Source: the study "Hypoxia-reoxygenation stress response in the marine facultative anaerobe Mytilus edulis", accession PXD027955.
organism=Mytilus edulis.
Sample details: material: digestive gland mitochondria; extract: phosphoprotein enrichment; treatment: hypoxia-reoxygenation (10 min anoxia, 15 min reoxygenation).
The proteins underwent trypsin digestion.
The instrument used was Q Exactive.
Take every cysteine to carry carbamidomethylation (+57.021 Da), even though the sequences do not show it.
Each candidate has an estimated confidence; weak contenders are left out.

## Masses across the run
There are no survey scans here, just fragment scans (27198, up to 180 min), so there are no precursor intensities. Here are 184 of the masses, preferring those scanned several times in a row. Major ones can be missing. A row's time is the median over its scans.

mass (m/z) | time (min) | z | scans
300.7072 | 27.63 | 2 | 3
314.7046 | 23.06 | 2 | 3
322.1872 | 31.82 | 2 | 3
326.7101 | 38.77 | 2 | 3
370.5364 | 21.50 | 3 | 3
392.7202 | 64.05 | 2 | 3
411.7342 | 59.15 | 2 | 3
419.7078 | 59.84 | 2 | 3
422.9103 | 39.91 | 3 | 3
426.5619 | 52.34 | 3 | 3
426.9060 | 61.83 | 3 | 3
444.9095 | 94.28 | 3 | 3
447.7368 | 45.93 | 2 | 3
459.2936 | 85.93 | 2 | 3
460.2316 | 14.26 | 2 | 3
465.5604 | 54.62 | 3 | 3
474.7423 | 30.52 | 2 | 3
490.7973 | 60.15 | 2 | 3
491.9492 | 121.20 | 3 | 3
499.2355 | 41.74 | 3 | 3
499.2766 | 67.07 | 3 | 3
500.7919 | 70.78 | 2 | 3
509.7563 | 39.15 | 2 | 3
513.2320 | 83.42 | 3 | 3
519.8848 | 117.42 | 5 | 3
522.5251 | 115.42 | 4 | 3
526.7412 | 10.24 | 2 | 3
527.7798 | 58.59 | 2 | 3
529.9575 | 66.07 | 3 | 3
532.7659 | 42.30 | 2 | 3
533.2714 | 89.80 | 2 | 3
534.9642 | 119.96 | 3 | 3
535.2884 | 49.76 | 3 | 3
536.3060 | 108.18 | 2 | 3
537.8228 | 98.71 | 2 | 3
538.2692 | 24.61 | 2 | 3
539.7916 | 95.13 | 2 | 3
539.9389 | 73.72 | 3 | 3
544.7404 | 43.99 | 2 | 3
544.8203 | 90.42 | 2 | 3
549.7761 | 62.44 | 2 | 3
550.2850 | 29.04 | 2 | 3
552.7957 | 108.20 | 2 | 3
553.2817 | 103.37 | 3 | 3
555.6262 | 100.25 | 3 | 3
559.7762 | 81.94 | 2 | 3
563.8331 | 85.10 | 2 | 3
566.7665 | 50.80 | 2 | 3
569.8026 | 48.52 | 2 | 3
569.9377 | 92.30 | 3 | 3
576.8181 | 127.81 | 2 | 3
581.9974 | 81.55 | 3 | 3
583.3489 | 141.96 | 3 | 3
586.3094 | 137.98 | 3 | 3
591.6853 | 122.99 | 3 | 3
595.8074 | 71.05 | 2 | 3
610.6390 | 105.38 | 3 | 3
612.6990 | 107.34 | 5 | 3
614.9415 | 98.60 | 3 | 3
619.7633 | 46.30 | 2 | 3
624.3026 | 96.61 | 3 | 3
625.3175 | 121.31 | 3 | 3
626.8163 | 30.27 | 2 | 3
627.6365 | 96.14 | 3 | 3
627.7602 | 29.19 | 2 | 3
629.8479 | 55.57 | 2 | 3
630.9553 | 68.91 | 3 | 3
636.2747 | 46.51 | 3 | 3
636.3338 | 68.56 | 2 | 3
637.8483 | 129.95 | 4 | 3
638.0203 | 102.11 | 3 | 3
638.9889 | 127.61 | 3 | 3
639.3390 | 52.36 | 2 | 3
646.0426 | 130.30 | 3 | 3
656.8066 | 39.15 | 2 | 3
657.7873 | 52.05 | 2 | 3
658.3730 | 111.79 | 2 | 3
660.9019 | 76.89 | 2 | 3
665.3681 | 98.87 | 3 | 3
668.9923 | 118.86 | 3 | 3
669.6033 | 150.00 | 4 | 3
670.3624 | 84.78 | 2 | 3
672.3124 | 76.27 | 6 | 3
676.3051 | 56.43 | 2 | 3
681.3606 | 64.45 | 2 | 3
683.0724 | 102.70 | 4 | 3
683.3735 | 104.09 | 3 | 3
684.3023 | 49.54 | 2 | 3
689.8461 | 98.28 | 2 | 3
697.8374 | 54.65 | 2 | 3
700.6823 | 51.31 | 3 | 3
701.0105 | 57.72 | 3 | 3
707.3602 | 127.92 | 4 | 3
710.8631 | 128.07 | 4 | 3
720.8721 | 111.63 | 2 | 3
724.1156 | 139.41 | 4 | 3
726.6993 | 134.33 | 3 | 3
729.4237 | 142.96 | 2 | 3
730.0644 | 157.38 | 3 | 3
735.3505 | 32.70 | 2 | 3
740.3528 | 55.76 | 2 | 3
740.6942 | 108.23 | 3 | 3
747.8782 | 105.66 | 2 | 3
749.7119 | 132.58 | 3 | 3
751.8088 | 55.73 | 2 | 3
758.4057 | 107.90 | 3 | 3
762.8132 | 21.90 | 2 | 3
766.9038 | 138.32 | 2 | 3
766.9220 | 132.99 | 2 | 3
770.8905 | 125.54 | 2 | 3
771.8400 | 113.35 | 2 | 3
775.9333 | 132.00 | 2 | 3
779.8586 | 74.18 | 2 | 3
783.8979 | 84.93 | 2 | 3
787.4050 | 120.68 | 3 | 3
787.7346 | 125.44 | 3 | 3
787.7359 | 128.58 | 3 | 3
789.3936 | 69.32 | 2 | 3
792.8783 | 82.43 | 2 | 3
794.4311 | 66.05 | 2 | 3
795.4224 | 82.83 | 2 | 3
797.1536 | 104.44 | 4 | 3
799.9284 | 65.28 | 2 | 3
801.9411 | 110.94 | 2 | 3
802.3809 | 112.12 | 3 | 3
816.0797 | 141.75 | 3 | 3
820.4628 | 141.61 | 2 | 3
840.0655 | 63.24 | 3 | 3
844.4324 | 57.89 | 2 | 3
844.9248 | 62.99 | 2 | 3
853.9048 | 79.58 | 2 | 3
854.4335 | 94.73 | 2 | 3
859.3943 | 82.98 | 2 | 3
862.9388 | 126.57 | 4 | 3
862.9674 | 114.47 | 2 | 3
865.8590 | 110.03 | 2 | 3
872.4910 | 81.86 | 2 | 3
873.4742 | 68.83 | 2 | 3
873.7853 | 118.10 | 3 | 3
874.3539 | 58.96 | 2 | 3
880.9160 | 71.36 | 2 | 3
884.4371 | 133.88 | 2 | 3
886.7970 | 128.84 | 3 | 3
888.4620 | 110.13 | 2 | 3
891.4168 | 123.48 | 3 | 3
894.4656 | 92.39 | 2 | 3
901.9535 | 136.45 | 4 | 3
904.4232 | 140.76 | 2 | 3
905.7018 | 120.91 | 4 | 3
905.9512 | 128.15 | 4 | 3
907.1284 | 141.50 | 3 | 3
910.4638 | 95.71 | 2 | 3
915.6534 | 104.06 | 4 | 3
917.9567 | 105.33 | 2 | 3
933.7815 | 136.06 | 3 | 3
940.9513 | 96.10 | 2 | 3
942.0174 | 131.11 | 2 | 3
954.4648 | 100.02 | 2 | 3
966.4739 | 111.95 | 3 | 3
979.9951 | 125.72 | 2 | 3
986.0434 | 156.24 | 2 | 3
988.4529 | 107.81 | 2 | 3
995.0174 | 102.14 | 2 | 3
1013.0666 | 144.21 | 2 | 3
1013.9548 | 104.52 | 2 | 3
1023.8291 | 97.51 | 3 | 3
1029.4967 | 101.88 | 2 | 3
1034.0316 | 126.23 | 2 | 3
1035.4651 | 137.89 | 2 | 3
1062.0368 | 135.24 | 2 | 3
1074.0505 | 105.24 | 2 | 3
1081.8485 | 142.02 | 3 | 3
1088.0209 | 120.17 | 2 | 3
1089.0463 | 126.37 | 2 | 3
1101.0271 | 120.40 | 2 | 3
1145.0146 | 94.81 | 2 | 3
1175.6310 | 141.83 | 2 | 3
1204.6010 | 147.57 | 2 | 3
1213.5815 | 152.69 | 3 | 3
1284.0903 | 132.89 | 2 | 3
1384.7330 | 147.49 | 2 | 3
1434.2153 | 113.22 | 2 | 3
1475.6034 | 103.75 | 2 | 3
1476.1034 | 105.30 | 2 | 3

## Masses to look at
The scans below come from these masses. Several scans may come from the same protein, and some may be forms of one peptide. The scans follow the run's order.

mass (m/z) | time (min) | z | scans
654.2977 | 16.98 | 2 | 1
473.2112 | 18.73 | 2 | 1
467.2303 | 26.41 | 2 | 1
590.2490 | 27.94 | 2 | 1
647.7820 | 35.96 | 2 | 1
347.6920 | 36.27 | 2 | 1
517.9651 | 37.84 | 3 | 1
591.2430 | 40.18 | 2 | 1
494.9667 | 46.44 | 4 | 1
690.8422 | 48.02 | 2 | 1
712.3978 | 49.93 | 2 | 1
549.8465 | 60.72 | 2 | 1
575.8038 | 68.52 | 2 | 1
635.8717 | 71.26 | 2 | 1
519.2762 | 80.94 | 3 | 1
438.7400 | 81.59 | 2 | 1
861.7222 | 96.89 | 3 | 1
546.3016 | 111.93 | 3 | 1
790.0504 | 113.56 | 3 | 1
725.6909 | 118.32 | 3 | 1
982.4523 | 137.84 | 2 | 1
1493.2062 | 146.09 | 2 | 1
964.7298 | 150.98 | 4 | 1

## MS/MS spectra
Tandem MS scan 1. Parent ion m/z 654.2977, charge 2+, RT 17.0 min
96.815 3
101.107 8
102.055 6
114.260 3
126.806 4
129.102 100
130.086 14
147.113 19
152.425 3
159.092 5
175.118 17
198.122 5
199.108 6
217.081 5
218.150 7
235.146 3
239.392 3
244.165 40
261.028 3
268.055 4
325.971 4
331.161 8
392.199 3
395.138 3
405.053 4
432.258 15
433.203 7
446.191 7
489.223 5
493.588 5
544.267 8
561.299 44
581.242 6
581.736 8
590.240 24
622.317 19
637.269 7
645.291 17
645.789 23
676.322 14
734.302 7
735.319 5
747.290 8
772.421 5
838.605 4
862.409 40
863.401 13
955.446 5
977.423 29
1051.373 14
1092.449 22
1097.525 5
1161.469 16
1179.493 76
Putative IDs:
- KSDDWDEREK 0.99
Protein: CANX (MEDL_52461, A0A8S3U3S3)
Peak identities: 147.11: y1 | 432.26: y3 | 561.30: y4 | 676.32: y5 | 862.41: y6 | 977.42: y7 | 489.22: y7^2 | 1092.45: y8 | 1179.49: y9 | 590.24: y9^2 | 331.16: b3 | 446.19: b4 | 747.29: b6 | 1161.47: b9 | 581.24: b9^2 | 129.10: y1-18 | 130.09: y1-17 | 544.27: y4-17 | 581.74: y9-17^2 | 198.12: b2-18 | 199.11: b2-17 | 101.11: a1 | 645.29: parent-18^2 | 645.79: parent-17^2 | 102.06: immonium E | 159.09: immonium W

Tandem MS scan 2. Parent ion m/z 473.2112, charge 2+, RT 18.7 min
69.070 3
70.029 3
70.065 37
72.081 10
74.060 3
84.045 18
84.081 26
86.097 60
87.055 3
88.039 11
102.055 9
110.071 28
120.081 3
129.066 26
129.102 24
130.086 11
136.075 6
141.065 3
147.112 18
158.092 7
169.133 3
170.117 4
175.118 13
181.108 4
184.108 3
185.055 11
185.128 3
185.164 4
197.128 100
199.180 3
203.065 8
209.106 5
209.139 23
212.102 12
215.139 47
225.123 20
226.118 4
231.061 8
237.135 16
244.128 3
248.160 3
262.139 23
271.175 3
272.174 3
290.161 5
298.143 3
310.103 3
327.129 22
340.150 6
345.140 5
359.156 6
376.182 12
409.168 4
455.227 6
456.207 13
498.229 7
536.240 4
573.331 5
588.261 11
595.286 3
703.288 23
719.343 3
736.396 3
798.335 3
Putative IDs:
- EIDDPNDK 0.99
Protein: CANX (MEDL_52461, A0A8S3U3S3)
Peak identities: 147.11: y1 | 262.14: y2 | 376.18: y3 | 588.26: y5 | 703.29: y6 | 129.10: y1-18 | 130.09: y1-17 | 244.13: y2-18 | 359.16: y3-17 | 455.23: y4-18 | 456.21: y4-17 | 225.12: b2-18 | 340.15: b3-18 | 102.06: a1 | 215.14: a2 | 327.13: int(DPN) | 70.07: immonium P | 84.05: immonium E-18 | 84.08: immonium K-17 | 86.10: immonium L/I | 87.06: immonium N | 88.04: immonium D

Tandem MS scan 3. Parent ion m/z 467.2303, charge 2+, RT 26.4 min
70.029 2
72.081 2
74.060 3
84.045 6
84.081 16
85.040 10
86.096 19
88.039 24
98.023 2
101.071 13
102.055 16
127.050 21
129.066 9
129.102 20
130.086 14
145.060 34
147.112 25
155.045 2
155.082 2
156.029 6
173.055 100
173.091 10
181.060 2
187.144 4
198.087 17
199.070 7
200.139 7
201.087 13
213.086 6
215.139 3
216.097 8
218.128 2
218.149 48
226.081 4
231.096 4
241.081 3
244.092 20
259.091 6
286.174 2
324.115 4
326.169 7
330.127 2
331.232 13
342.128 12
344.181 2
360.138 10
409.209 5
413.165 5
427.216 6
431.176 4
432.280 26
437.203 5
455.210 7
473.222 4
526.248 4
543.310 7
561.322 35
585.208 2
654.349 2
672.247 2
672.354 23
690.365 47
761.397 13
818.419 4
Putative IDs:
- DGAEETIAK 0.99
Protein: CANX (MEDL_52461, A0A8S3U3S3)
Peak identities: 147.11: y1 | 218.15: y2 | 331.23: y3 | 432.28: y4 | 561.32: y5 | 690.37: y6 | 761.40: y7 | 818.42: y8 | 173.06: b2 | 244.09: b3 | 129.10: y1-18 | 130.09: y1-17 | 200.14: y2-18 | 543.31: y5-18 | 672.35: y6-18 | 155.05: b2-18 | 226.08: b3-18 | 585.21: b6-18 | 88.04: a1 | 145.06: a2 | 216.10: a3 | 101.07: int(GA-28) | 129.07: int(GA) | 173.09: int(AE-28) | 187.14: int(TI-28) | 201.09: int(AE) | 213.09: int(ET-18) | 215.14: int(TI) | 231.10: int(ET) | 241.08: int(EE-18) | 259.09: int(EE) | 286.17: int(TIA) | 326.17: int(ETI-18) | 330.13: int(AEE) | 342.13: int(EET-18) | 344.18: int(ETI) | 360.14: int(EET) | 431.18: int(AEET) | 473.22: int(EETI) | 74.06: immonium T | 84.05: immonium E-18 | 84.08: immonium K-17 | 86.10: immonium L/I | 102.06: immonium E

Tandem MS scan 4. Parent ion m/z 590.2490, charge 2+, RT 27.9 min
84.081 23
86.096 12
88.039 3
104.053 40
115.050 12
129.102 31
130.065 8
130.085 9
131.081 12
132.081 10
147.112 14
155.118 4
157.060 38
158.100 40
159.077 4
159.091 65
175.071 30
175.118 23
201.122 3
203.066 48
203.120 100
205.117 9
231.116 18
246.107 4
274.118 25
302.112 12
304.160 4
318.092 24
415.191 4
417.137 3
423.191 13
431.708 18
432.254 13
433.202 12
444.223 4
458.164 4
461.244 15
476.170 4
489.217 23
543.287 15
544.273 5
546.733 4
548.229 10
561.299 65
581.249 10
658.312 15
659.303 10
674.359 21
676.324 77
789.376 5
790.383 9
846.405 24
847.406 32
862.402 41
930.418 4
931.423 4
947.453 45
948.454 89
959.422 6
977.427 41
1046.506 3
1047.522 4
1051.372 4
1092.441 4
Relative to scan 1, the neutral mass is about 128.10 Da lighter. Recurring here: scan 1's y1, y3, y4, y5, y6, y7 and y7^2. Moved by the same mass: scan 1's b3 to 203.07 (b2 here), b4 to 318.09 (b3 here).
Putative IDs:
- SDDWDEREK 0.99
Protein: CANX (MEDL_52461, A0A8S3U3S3)
Peak identities: 147.11: y1 | 432.25: y3 | 561.30: y4 | 676.32: y5 | 862.40: y6 | 431.71: y6^2 | 977.43: y7 | 489.22: y7^2 | 546.73: y8^2 | 203.07: b2 | 318.09: b3 | 129.10: y1-18 | 130.09: y1-17 | 543.29: y4-18 | 544.27: y4-17 | 658.31: y5-18 | 659.30: y5-17 | 423.19: y6-17^2 | 959.42: y7-18 | 175.07: a2 | 274.12: int(DW-28) | 302.11: int(DW) | 415.19: int(ERE) | 417.14: int(DDW) | 84.08: immonium K-17 | 88.04: immonium D | 159.09: immonium W
Apparently also in the isolation window: MVTGDNVNTAR/2 at m/z 589.29, with 175.12: y1 | 231.12: b2 | 461.24: y4 | 674.36: y6 | 846.41: y8 | 947.45: y9

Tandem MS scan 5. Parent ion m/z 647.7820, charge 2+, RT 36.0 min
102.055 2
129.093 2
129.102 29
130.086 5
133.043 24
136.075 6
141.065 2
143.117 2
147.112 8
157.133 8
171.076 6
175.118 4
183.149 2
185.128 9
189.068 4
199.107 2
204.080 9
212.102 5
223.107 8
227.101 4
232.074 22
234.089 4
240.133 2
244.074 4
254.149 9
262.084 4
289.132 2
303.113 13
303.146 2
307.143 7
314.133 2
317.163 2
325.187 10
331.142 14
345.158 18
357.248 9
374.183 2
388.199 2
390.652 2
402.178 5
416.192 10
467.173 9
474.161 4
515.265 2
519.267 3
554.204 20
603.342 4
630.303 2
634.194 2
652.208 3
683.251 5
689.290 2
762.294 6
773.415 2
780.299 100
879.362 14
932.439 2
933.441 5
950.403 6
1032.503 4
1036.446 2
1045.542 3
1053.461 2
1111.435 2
Putative IDs:
- LACAVPESCCK 0.99
Protein: TSPAN33 (MEDL_20092, A0A8S3R8K2)
Peak identities: 147.11: y1 | 307.14: y2 | 467.17: y3 | 554.20: y4 | 683.25: y5 | 780.30: y6 | 390.65: y6^2 | 879.36: y7 | 950.40: y8 | 185.13: b2 | 345.16: b3 | 416.19: b4 | 515.27: b5 | 129.10: y1-18 | 130.09: y1-17 | 289.13: y2-18 | 762.29: y6-18 | 157.13: a2 | 317.16: a3 | 388.20: a4 | 199.11: int(PE-28) | 204.08: int(AC-28) | 227.10: int(PE) | 232.07: int(AC) | 303.11: int(ACA) | 314.13: int(PES) | 331.14: int(CAV) | 402.18: int(ACAV) | 474.16: int(PESC) | 634.19: int(PESCC) | 102.06: immonium E | 133.04: immonium C(cam)

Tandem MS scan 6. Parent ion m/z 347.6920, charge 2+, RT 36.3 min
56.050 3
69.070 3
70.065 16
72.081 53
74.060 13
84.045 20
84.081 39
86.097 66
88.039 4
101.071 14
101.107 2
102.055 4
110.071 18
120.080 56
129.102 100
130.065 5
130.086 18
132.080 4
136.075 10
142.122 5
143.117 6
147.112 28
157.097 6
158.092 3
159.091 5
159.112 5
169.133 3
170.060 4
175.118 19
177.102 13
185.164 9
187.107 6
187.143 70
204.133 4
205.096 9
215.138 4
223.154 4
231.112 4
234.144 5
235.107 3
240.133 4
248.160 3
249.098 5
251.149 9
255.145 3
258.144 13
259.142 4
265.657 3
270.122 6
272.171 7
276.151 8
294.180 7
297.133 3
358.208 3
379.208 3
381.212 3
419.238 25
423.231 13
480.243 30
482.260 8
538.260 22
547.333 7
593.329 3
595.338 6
Putative IDs: none found

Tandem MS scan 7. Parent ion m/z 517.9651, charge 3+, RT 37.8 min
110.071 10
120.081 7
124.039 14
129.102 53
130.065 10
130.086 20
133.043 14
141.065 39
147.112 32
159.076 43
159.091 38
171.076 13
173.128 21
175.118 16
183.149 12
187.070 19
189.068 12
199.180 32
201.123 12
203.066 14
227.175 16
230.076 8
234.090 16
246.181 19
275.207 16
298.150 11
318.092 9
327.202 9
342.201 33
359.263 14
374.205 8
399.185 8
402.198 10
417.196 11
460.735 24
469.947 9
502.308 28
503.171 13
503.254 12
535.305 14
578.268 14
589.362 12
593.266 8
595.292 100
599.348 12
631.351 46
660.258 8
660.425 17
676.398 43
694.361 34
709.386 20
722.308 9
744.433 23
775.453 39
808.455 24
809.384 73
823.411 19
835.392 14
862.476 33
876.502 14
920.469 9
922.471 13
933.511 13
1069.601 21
Putative IDs:
- SGPIKPEVLEAQRK 0.99
Protein: CANX (MEDL_52461, A0A8S3U3S3)
Peak identities: 147.11: y1 | 502.31: y4 | 631.35: y5 | 744.43: y6 | 1069.60: y9 | 535.31: y9^2 | 599.35: y10^2 | 469.95: y12^3 | 709.39: b7 | 808.46: b8 | 129.10: y1-18 | 130.09: y1-17

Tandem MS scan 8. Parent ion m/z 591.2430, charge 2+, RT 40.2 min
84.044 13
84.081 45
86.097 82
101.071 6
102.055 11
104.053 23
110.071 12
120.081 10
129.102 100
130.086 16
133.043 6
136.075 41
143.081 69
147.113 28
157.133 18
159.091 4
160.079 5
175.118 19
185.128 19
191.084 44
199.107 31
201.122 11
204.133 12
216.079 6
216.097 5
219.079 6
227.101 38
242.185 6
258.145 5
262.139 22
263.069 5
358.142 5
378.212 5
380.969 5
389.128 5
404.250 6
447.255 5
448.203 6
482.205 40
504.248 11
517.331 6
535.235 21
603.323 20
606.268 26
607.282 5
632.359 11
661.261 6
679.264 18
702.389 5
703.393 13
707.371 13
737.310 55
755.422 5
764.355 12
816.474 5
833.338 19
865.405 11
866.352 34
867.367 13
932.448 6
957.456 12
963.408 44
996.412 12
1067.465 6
Putative IDs:
- SMPEMASGEDK 0.99
Protein: PPM1B (MEDL_4561, A0A8S3Q2U8)
Peak identities: 147.11: y1 | 262.14: y2 | 448.20: y4 | 535.24: y5 | 606.27: y6 | 737.31: y7 | 866.35: y8 | 963.41: y9 | 482.21: y9^2 | 219.08: b2 | 129.10: y1-18 | 130.09: y1-17 | 191.08: a2 | 216.10: int(ASG) | 358.14: int(MPE) | 389.13: int(SGED) | 84.04: immonium E-18 | 84.08: immonium K-17 | 102.06: immonium E | 104.05: immonium M

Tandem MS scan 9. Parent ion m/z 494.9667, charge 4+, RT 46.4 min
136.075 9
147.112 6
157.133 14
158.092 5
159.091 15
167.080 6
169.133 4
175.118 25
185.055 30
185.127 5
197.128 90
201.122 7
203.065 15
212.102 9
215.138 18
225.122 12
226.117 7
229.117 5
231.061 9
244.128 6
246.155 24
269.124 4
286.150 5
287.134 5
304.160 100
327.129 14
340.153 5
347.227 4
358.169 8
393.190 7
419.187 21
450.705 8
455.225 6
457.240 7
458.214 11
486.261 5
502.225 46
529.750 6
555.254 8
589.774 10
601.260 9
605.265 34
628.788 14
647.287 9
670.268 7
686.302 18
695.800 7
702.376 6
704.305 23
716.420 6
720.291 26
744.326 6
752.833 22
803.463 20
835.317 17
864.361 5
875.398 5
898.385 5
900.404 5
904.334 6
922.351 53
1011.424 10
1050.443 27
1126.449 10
Putative IDs:
- EIDDPNDKKSDDWDER 0.99
Protein: CANX (MEDL_52461, A0A8S3U3S3)
Peak identities: 175.12: y1 | 304.16: y2 | 419.19: y3 | 605.27: y4 | 720.29: y5 | 835.32: y6 | 922.35: y7 | 1050.44: y8 | 589.77: y9^2 | 647.29: y10^2 | 704.31: y11^2 | 752.83: y12^2 | 502.23: y12^3 | 158.09: y1-17 | 286.15: y2-18 | 287.13: y2-17 | 904.33: y7-18 | 695.80: y11-17^2 | 744.33: y12-17^2 | 225.12: b2-18 | 215.14: a2 | 185.06: int(SD-18) | 201.12: int(ID-28) | 203.07: int(SD) | 212.10: int(PN) | 229.12: int(ID) | 231.06: int(DD) | 244.13: int(DK) | 327.13: int(DPN) | 358.17: int(NDK) | 455.23: int(PNDK) | 159.09: immonium W

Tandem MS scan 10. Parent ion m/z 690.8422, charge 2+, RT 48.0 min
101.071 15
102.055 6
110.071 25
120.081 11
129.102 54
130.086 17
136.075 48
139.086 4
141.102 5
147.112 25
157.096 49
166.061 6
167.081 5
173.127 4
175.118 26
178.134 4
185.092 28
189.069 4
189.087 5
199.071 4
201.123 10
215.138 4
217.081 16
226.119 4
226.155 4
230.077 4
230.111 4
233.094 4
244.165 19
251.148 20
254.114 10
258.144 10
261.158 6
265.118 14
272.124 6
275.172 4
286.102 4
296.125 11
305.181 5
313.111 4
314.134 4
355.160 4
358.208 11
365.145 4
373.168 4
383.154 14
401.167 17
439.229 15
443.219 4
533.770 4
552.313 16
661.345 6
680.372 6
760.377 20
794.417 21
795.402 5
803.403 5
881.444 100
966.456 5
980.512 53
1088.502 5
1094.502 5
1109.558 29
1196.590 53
Putative IDs:
- SPSEVSNQIYTR 0.99
Protein: TSPAN33 (MEDL_20092, A0A8S3R8K2)
Peak identities: 175.12: y1 | 439.23: y3 | 552.31: y4 | 680.37: y5 | 794.42: y6 | 881.44: y7 | 980.51: y8 | 1109.56: y9 | 1196.59: y10 | 185.09: b2 | 272.12: b3 | 401.17: b4 | 167.08: b2-18 | 254.11: b3-18 | 383.15: b4-18 | 157.10: a2 | 373.17: a4 | 189.09: int(SE-28) | 199.07: int(SE-18) | 217.08: int(SE) | 265.12: int(YT) | 296.13: int(PSE-18) | 314.13: int(PSE) | 101.07: immonium Q | 102.06: immonium E | 136.08: immonium Y

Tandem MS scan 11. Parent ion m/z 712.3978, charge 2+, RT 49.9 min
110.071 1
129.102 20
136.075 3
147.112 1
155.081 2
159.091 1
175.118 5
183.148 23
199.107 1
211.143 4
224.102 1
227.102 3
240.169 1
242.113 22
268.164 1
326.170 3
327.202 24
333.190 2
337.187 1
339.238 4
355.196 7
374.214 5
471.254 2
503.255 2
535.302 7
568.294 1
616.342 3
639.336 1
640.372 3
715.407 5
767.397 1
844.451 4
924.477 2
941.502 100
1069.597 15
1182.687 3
Compared with scan 7, the neutral mass is about 128.09 Da lighter. Shifted by that mass, divided by the ion's charge: scan 7's y4 to 374.21 (y3 here), y5 to 503.26 (y4 here), y6 to 616.34 (y5 here), y9 to 941.50 (y8 here), y9^2 to 471.25 (y8^2 here).
Putative IDs:
- SGPIKPEVLEAQR 0.99
Protein: CANX (MEDL_52461, A0A8S3U3S3)
Peak identities: 175.12: y1 | 374.21: y3 | 503.26: y4 | 616.34: y5 | 715.41: y6 | 844.45: y7 | 941.50: y8 | 471.25: y8^2 | 1069.60: y9 | 535.30: y9^2 | 1182.69: y10 | 640.37: y11^2 | 242.11: b3 | 355.20: b4 | 924.48: y8-17 | 224.10: b3-18 | 337.19: b4-18 | 327.20: a4 | 155.08: int(GP) | 183.15: int(PI-28) | 199.11: int(PE-28) | 211.14: int(PI) | 227.10: int(PE) | 268.16: int(GPI) | 326.17: int(PEV) | 339.24: int(PIK) | 568.29: int(PEVLE) | 639.34: int(PEVLEA)

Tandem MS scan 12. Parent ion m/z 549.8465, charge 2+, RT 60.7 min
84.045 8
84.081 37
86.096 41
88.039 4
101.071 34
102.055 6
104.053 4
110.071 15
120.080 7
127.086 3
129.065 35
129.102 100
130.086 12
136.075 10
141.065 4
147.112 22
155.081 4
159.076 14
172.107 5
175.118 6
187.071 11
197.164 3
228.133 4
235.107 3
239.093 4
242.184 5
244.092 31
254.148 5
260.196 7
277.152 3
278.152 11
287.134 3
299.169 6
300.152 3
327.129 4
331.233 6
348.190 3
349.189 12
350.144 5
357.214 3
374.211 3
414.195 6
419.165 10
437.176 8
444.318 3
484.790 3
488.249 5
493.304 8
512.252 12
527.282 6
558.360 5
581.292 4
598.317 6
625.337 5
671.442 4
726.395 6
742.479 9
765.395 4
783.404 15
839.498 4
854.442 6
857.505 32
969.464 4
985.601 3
Putative IDs:
- LKDALNLAIK 0.99
Protein: Proteasome subunit alpha type (MEDL_8808, A0A8S3QEN5)
Peak identities: 147.11: y1 | 260.20: y2 | 331.23: y3 | 444.32: y4 | 558.36: y5 | 671.44: y6 | 742.48: y7 | 857.51: y8 | 985.60: y9 | 493.30: y9^2 | 242.18: b2 | 357.21: b3 | 839.50: b8 | 129.10: y1-18 | 130.09: y1-17 | 484.79: y9-17^2 | 299.17: int(ALN) | 300.15: int(DAL) | 414.20: int(DALN) | 84.08: immonium K-17 | 86.10: immonium L/I | 88.04: immonium D
Apparently also in the isolation window: GADAGTLYAMK/2 at m/z 549.27, with 129.07: b2 | 244.09: b3 | 278.15: y2 | 349.19: y3 | 512.25: y4 | 625.34: y5 | 783.40: y7 | 854.44: y8 | 969.46: y9

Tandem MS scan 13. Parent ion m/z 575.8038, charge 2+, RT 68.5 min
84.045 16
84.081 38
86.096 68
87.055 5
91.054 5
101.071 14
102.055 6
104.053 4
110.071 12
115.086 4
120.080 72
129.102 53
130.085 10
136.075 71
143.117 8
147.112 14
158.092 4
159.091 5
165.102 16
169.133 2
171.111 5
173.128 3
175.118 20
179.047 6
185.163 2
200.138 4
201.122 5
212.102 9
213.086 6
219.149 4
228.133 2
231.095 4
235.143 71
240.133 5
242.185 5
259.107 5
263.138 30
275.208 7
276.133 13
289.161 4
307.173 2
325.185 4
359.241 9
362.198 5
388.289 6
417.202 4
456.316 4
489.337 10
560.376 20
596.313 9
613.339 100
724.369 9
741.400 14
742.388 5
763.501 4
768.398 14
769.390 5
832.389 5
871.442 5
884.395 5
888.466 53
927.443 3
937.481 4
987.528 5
Putative IDs:
- YVFQPNLNR 0.99
Protein: Uncharacterized protein (MEDL_57249, A0A8S3UGS2)
Peak identities: 175.12: y1 | 289.16: y2 | 613.34: y5 | 307.17: y5^2 | 741.40: y6 | 888.47: y7 | 987.53: y8 | 263.14: b2 | 158.09: y1-17 | 596.31: y5-17 | 724.37: y6-17 | 871.44: y7-17 | 235.14: a2 | 200.14: int(NL-28) | 212.10: int(PN) | 228.13: int(NL) | 276.13: int(FQ) | 325.19: int(PNL) | 84.05: immonium Q-17 | 86.10: immonium L/I | 87.06: immonium N | 101.07: immonium Q | 120.08: immonium F | 136.08: immonium Y

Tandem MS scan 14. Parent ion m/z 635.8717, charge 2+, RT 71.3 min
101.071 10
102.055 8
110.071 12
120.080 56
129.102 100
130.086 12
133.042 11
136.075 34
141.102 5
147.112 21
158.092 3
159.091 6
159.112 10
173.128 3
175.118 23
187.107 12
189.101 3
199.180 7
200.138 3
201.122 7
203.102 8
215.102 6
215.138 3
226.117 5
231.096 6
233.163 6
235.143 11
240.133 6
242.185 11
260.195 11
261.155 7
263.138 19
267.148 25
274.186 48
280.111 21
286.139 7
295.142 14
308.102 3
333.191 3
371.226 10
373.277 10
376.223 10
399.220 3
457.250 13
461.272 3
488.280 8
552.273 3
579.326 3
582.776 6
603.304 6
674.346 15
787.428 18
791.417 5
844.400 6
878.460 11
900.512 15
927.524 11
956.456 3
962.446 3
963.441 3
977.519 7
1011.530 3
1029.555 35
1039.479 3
Putative IDs:
- IKEILADVDVR 0.99
Protein: PPM1B (MEDL_4561, A0A8S3Q2U8)
Peak identities: 175.12: y1 | 274.19: y2 | 488.28: y4 | 603.30: y5 | 674.35: y6 | 787.43: y7 | 900.51: y8 | 1029.56: y9 | 579.33: y10^2 | 242.19: b2 | 371.23: b3 | 158.09: y1-17 | 286.14: int(ADV) | 399.22: int(LADV) | 102.06: immonium E

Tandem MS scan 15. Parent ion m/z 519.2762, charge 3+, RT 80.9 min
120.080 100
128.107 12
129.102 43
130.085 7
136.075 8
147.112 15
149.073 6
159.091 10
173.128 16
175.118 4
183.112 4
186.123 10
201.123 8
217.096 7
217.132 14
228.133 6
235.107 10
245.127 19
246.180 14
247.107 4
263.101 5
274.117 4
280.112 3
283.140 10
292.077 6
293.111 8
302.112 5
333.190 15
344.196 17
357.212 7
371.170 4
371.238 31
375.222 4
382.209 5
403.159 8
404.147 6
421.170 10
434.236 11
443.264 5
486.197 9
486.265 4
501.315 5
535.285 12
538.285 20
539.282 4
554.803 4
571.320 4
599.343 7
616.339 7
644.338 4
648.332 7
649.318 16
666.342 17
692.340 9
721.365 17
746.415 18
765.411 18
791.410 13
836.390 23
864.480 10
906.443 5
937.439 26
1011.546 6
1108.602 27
Putative IDs:
- FDGKPFVVQYEVK 0.99
Protein: CANX (MEDL_52461, A0A8S3U3S3)
Peak identities: 147.11: y1 | 246.18: y2 | 375.22: y3 | 538.29: y4 | 666.34: y5 | 765.41: y6 | 864.48: y7 | 1011.55: y8 | 1108.60: y9 | 554.80: y9^2 | 263.10: b2 | 692.34: b6 | 791.41: b7 | 129.10: y1-18 | 130.09: y1-17 | 357.21: y3-18 | 648.33: y5-18 | 649.32: y5-17 | 302.11: b3-18 | 235.11: a2 | 186.12: int(GK) | 217.13: int(PF-28) | 228.13: int(VQ) | 245.13: int(PF) | 293.11: int(YE) | 344.20: int(PFV) | 403.16: int(QYE-18) | 421.17: int(QYE) | 443.26: int(PFVV) | 571.32: int(PFVVQ) | 120.08: immonium F | 136.08: immonium Y
Apparently also in the isolation window: VTDWTTWK/2 at m/z 518.76, with 201.12: b2 | 333.19: y2 | 434.24: y3 | 535.29: y4 | 721.37: y5 | 836.39: y6 | 937.44: y7

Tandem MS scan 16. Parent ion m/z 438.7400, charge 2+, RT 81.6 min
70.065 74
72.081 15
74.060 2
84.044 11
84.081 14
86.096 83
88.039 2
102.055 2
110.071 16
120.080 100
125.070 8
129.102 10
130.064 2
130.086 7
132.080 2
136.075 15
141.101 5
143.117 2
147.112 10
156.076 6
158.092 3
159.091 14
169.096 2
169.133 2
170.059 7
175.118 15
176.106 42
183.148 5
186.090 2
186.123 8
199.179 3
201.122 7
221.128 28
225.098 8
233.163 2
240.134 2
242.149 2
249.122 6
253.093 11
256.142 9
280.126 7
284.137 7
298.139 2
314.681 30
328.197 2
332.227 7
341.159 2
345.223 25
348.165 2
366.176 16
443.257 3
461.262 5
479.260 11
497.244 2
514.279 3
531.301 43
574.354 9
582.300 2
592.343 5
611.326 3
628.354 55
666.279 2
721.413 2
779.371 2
Putative IDs:
- FTPWGLR 0.90
Protein: beta-glucosidase (MEDL_24477, A0A8S3RN05)
Peak identities: 175.12: y1 | 345.22: y3 | 531.30: y4 | 628.35: y5 | 314.68: y5^2 | 249.12: b2 | 158.09: y1-17 | 328.20: y3-17 | 514.28: y4-17 | 611.33: y5-17 | 221.13: a2 | 256.14: int(PW-28) | 284.14: int(PW) | 341.16: int(PWG) | 70.07: immonium P | 74.06: immonium T | 86.10: immonium L/I | 120.08: immonium F | 159.09: immonium W

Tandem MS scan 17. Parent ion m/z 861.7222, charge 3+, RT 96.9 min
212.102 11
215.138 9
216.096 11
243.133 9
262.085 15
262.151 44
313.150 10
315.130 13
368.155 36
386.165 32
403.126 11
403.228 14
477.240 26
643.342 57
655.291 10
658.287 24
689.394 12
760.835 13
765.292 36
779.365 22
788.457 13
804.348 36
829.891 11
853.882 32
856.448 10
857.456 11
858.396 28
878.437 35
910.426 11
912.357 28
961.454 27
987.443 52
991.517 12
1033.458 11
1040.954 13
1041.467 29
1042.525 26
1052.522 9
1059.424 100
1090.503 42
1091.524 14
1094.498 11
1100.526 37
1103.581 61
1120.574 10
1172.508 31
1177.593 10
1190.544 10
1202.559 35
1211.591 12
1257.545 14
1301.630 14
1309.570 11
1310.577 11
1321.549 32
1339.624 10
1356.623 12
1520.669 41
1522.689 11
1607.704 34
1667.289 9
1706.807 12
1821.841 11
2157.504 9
Putative IDs:
- SGSTAVCTIVSPNHIFFGNCGDSR 0.90
Protein: PPM1B (MEDL_4561, A0A8S3Q2U8)
Peak identities: 262.15: y2 | 765.29: y7 | 912.36: y8 | 1059.42: y9 | 1172.51: y10 | 1309.57: y11 | 655.29: y11^2 | 1520.67: y13 | 760.84: y13^2 | 1607.70: y14 | 804.35: y14^2 | 853.88: y15^2 | 910.43: y16^2 | 1040.95: y18^2 | 1090.50: y19^2 | 315.13: b4-18 | 386.17: b5-18 | 1310.58: y11 M+1

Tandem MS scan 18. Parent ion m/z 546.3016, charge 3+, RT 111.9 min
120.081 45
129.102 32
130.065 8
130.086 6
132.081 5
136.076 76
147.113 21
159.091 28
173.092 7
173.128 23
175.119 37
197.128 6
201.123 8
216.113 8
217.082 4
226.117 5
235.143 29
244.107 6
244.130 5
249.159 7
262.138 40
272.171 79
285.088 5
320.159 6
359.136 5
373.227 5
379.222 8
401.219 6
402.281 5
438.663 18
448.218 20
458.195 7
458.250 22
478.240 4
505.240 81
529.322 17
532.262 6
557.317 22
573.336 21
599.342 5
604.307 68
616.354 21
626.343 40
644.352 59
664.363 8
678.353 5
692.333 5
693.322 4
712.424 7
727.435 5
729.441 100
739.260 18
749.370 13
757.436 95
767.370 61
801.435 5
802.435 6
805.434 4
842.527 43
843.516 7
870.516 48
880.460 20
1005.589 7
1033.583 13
Putative IDs:
- RPFGVSLLYVGWDK 0.99
Protein: Proteasome subunit alpha type (MEDL_8808, A0A8S3QEN5)
Peak identities: 147.11: y1 | 262.14: y2 | 448.22: y3 | 505.24: y4 | 604.31: y5 | 767.37: y6 | 880.46: y7 | 458.25: b4 | 557.32: b5 | 644.35: b6 | 757.44: b7 | 379.22: b7^2 | 870.52: b8 | 1033.58: b9 | 129.10: y1-18 | 130.09: y1-17 | 244.13: y2-18 | 749.37: y6-18 | 626.34: b6-18 | 529.32: a5 | 616.35: a6 | 729.44: a7 | 842.53: a8 | 1005.59: a9 | 173.13: int(SL-28) | 201.12: int(SL) | 216.11: int(GW-28) | 244.11: int(GW) | 320.16: int(YVG) | 359.14: int(GWD) | 401.22: int(PFGV) | 120.08: immonium F | 136.08: immonium Y | 159.09: immonium W

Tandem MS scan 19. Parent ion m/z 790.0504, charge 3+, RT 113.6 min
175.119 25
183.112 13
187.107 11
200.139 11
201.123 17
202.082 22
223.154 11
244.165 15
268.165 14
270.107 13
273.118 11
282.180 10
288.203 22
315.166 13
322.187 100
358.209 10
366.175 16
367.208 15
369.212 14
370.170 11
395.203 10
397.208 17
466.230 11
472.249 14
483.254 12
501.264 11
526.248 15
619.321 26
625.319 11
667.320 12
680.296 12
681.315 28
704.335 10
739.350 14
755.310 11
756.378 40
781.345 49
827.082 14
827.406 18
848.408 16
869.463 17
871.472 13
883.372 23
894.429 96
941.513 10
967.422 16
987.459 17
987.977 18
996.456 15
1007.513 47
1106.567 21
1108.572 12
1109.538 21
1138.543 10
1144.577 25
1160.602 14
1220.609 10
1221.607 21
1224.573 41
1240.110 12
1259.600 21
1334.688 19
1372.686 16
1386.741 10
Putative IDs:
- VSAHCAEQLLDHIITNEDFR 0.99
Protein: PPM1B (MEDL_4561, A0A8S3Q2U8)
Peak identities: 175.12: y1 | 322.19: y2 | 680.30: y5 | 781.35: y6 | 894.43: y7 | 1007.51: y8 | 1144.58: y9 | 1259.60: y10 | 1372.69: y11 | 704.34: y17^3 | 187.11: b2 | 395.20: b4 | 755.31: b7 | 883.37: b8 | 996.46: b9 | 1109.54: b10 | 1224.57: b11 | 681.32: b12^2 | 367.21: a4 | 366.18: int(LDH)

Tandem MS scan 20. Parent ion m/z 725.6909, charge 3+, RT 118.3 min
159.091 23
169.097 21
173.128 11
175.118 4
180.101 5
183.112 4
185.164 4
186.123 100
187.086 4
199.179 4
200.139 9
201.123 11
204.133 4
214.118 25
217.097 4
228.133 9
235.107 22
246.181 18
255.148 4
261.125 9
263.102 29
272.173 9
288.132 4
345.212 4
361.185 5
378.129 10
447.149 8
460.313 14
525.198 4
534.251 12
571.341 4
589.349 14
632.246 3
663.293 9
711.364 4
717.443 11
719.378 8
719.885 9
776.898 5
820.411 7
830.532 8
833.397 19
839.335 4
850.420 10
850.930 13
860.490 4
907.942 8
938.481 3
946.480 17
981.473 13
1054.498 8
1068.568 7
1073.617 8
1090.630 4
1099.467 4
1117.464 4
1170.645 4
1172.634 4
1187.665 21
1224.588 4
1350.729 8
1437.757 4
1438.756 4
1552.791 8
Putative IDs: unknown

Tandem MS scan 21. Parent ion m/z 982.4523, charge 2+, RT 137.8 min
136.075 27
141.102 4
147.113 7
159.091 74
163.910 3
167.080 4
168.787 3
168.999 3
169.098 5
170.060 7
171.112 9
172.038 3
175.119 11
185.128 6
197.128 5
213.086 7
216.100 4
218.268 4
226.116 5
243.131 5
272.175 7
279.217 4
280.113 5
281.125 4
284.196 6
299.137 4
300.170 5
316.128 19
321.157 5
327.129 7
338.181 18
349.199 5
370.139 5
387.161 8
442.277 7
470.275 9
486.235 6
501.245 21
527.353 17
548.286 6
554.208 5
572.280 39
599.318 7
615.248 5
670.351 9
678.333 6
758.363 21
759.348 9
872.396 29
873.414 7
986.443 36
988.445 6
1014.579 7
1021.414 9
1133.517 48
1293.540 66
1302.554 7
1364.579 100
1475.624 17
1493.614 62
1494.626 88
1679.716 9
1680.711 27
Putative IDs:
- LGLWEACFNNWAYYR at M+1 0.99
Protein: Uncharacterized protein (MEDL_7805, A0A8S3QAL6)
Peak identities: 175.12: y1 | 338.18: y2 | 501.25: y3 | 572.28: y4 | 758.36: y5 | 872.40: y6 | 986.44: y7 | 1133.52: y8 | 1293.54: y9 | 1364.58: y10 | 1493.61: y11 | 1679.72: y12 | 171.11: b2 | 284.20: b3 | 470.28: b4 | 599.32: b5 | 670.35: b6 | 321.16: y2-17 | 1475.62: y11-18 | 442.28: a4 | 272.18: int(LW-28) | 300.17: int(LW) | 316.13: int(WE) | 486.24: int(GLWE) | 136.08: immonium Y | 159.09: immonium W | 1494.63: y11 M+1 | 1680.71: y12 M+1

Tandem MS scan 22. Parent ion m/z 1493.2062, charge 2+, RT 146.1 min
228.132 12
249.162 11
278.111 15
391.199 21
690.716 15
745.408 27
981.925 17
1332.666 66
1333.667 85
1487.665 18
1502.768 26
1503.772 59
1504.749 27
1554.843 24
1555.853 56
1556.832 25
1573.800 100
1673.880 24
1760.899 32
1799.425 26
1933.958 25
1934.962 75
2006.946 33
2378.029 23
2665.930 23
Putative IDs:
- IYNLNDDM(ox)ACSVAGITSDANVLTNELR 0.60
Protein: Proteasome subunit alpha type (MEDL_8808, A0A8S3QEN5), if the peptide is right
Peak identities: 745.41: y6 | 1332.67: y12 | 1502.77: y14 | 1573.80: y15 | 391.20: b3 | 249.16: a2 | 228.13: int(VAG) | 1333.67: y12 M+1

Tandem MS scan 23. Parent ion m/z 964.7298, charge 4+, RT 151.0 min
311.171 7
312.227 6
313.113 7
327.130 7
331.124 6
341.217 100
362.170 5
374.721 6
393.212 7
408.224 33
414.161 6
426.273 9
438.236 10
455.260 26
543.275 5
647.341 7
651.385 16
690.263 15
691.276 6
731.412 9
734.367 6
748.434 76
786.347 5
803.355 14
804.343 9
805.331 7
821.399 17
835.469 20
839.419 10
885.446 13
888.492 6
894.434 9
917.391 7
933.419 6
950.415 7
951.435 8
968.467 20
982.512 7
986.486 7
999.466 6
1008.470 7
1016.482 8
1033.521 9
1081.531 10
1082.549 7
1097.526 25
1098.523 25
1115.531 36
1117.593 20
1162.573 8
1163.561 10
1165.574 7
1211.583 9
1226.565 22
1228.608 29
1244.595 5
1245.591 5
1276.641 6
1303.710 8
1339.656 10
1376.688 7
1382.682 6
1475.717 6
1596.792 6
Putative IDs:
- LVVNPDNSFEIFVDNTLVNEGSLLEDM(ox)SPPVNPPK 0.90
Protein: CANX (MEDL_52461, A0A8S3U3S3)
Peak identities: 341.22: y3 | 455.26: y4 | 651.39: y6 | 748.43: y7 | 374.72: y7^2 | 835.47: y8 | 982.51: y9 | 1097.53: y10 | 1226.57: y11 | 1339.66: y12 | 1596.79: y15 | 312.23: b3 | 426.27: b4 | 839.42: b8 | 986.49: b9 | 1115.53: b10 | 1228.61: b11 | 438.24: y4-17 | 731.41: y7-17 | 1162.57: y11-64 | 821.40: b8-18 | 968.47: b9-18 | 1098.52: b10-17 | 1211.58: b11-17 | 311.17: int(VNP) | 313.11: int(DNT-18) | 327.13: int(NPD) | 331.12: int(DNT) | 362.17: int(FVD) | 408.22: int(PPVN) | 414.16: int(PDNS)

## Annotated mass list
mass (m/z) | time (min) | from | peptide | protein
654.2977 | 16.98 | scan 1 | KSDDWDEREK | CANX (A0A8S3U3S3)
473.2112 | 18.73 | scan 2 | EIDDPNDK | CANX (A0A8S3U3S3)
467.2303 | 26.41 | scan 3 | DGAEETIAK | CANX (A0A8S3U3S3)
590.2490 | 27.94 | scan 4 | SDDWDEREK | CANX (A0A8S3U3S3)
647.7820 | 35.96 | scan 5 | LACAVPESCCK | TSPAN33 (A0A8S3R8K2)
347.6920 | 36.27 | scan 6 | no label | -
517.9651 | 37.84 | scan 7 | SGPIKPEVLEAQRK | CANX (A0A8S3U3S3)
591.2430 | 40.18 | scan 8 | SMPEMASGEDK | PPM1B (A0A8S3Q2U8)
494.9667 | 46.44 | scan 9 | EIDDPNDKKSDDWDER | CANX (A0A8S3U3S3)
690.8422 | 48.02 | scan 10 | SPSEVSNQIYTR | TSPAN33 (A0A8S3R8K2)
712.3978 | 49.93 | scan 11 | SGPIKPEVLEAQR | CANX (A0A8S3U3S3)
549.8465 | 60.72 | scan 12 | LKDALNLAIK | Proteasome subunit alpha type (A0A8S3QEN5)
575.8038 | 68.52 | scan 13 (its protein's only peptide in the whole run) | YVFQPNLNR | Uncharacterized protein (A0A8S3UGS2) (rests on one peptide)
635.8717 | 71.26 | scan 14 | IKEILADVDVR | PPM1B (A0A8S3Q2U8)
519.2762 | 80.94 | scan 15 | FDGKPFVVQYEVK | CANX (A0A8S3U3S3)
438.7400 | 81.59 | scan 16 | FTPWGLR | beta-glucosidase (A0A8S3RN05)
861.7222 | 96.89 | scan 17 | SGSTAVCTIVSPNHIFFGNCGDSR | PPM1B (A0A8S3Q2U8)
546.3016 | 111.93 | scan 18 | RPFGVSLLYVGWDK | Proteasome subunit alpha type (A0A8S3QEN5)
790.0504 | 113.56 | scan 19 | VSAHCAEQLLDHIITNEDFR | PPM1B (A0A8S3Q2U8)
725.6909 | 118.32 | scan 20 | no label | -
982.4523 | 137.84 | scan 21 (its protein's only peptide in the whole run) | LGLWEACFNNWAYYR at M+1 | Uncharacterized protein (A0A8S3QAL6) (rests on one peptide)
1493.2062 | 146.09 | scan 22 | IYNLNDDM(ox)ACSVAGITSDANVLTNELR (uncertain) | Proteasome subunit alpha type (A0A8S3QEN5), if the peptide is right
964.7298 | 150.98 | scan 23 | LVVNPDNSFEIFVDNTLVNEGSLLEDM(ox)SPPVNPPK | CANX (A0A8S3U3S3)

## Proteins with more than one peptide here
- Scans 1, 2, 3, 4, 7, 9, 11, 15 and 23: 9 peptides of CANX (MEDL_52461, A0A8S3U3S3). These scans cover residues 83-91, 152-164, 251-303 and 514-527 of its 605 residues.
- Scans 5 and 10: 2 peptides of TSPAN33 (MEDL_20092, A0A8S3R8K2). These scans cover residues 192-202 and 221-232 of its 287 residues.
- Scans 8, 14, 17 and 19: 4 peptides of PPM1B (MEDL_4561, A0A8S3Q2U8). These scans cover residues 67-86, 121-155 and 323-333 of its 383 residues.
- Scans 12 and 18: 2 peptides of Proteasome subunit alpha type (MEDL_8808, A0A8S3QEN5). These scans cover residues 128-141 and 186-195 of its 255 residues. Scan 22 may belong here too.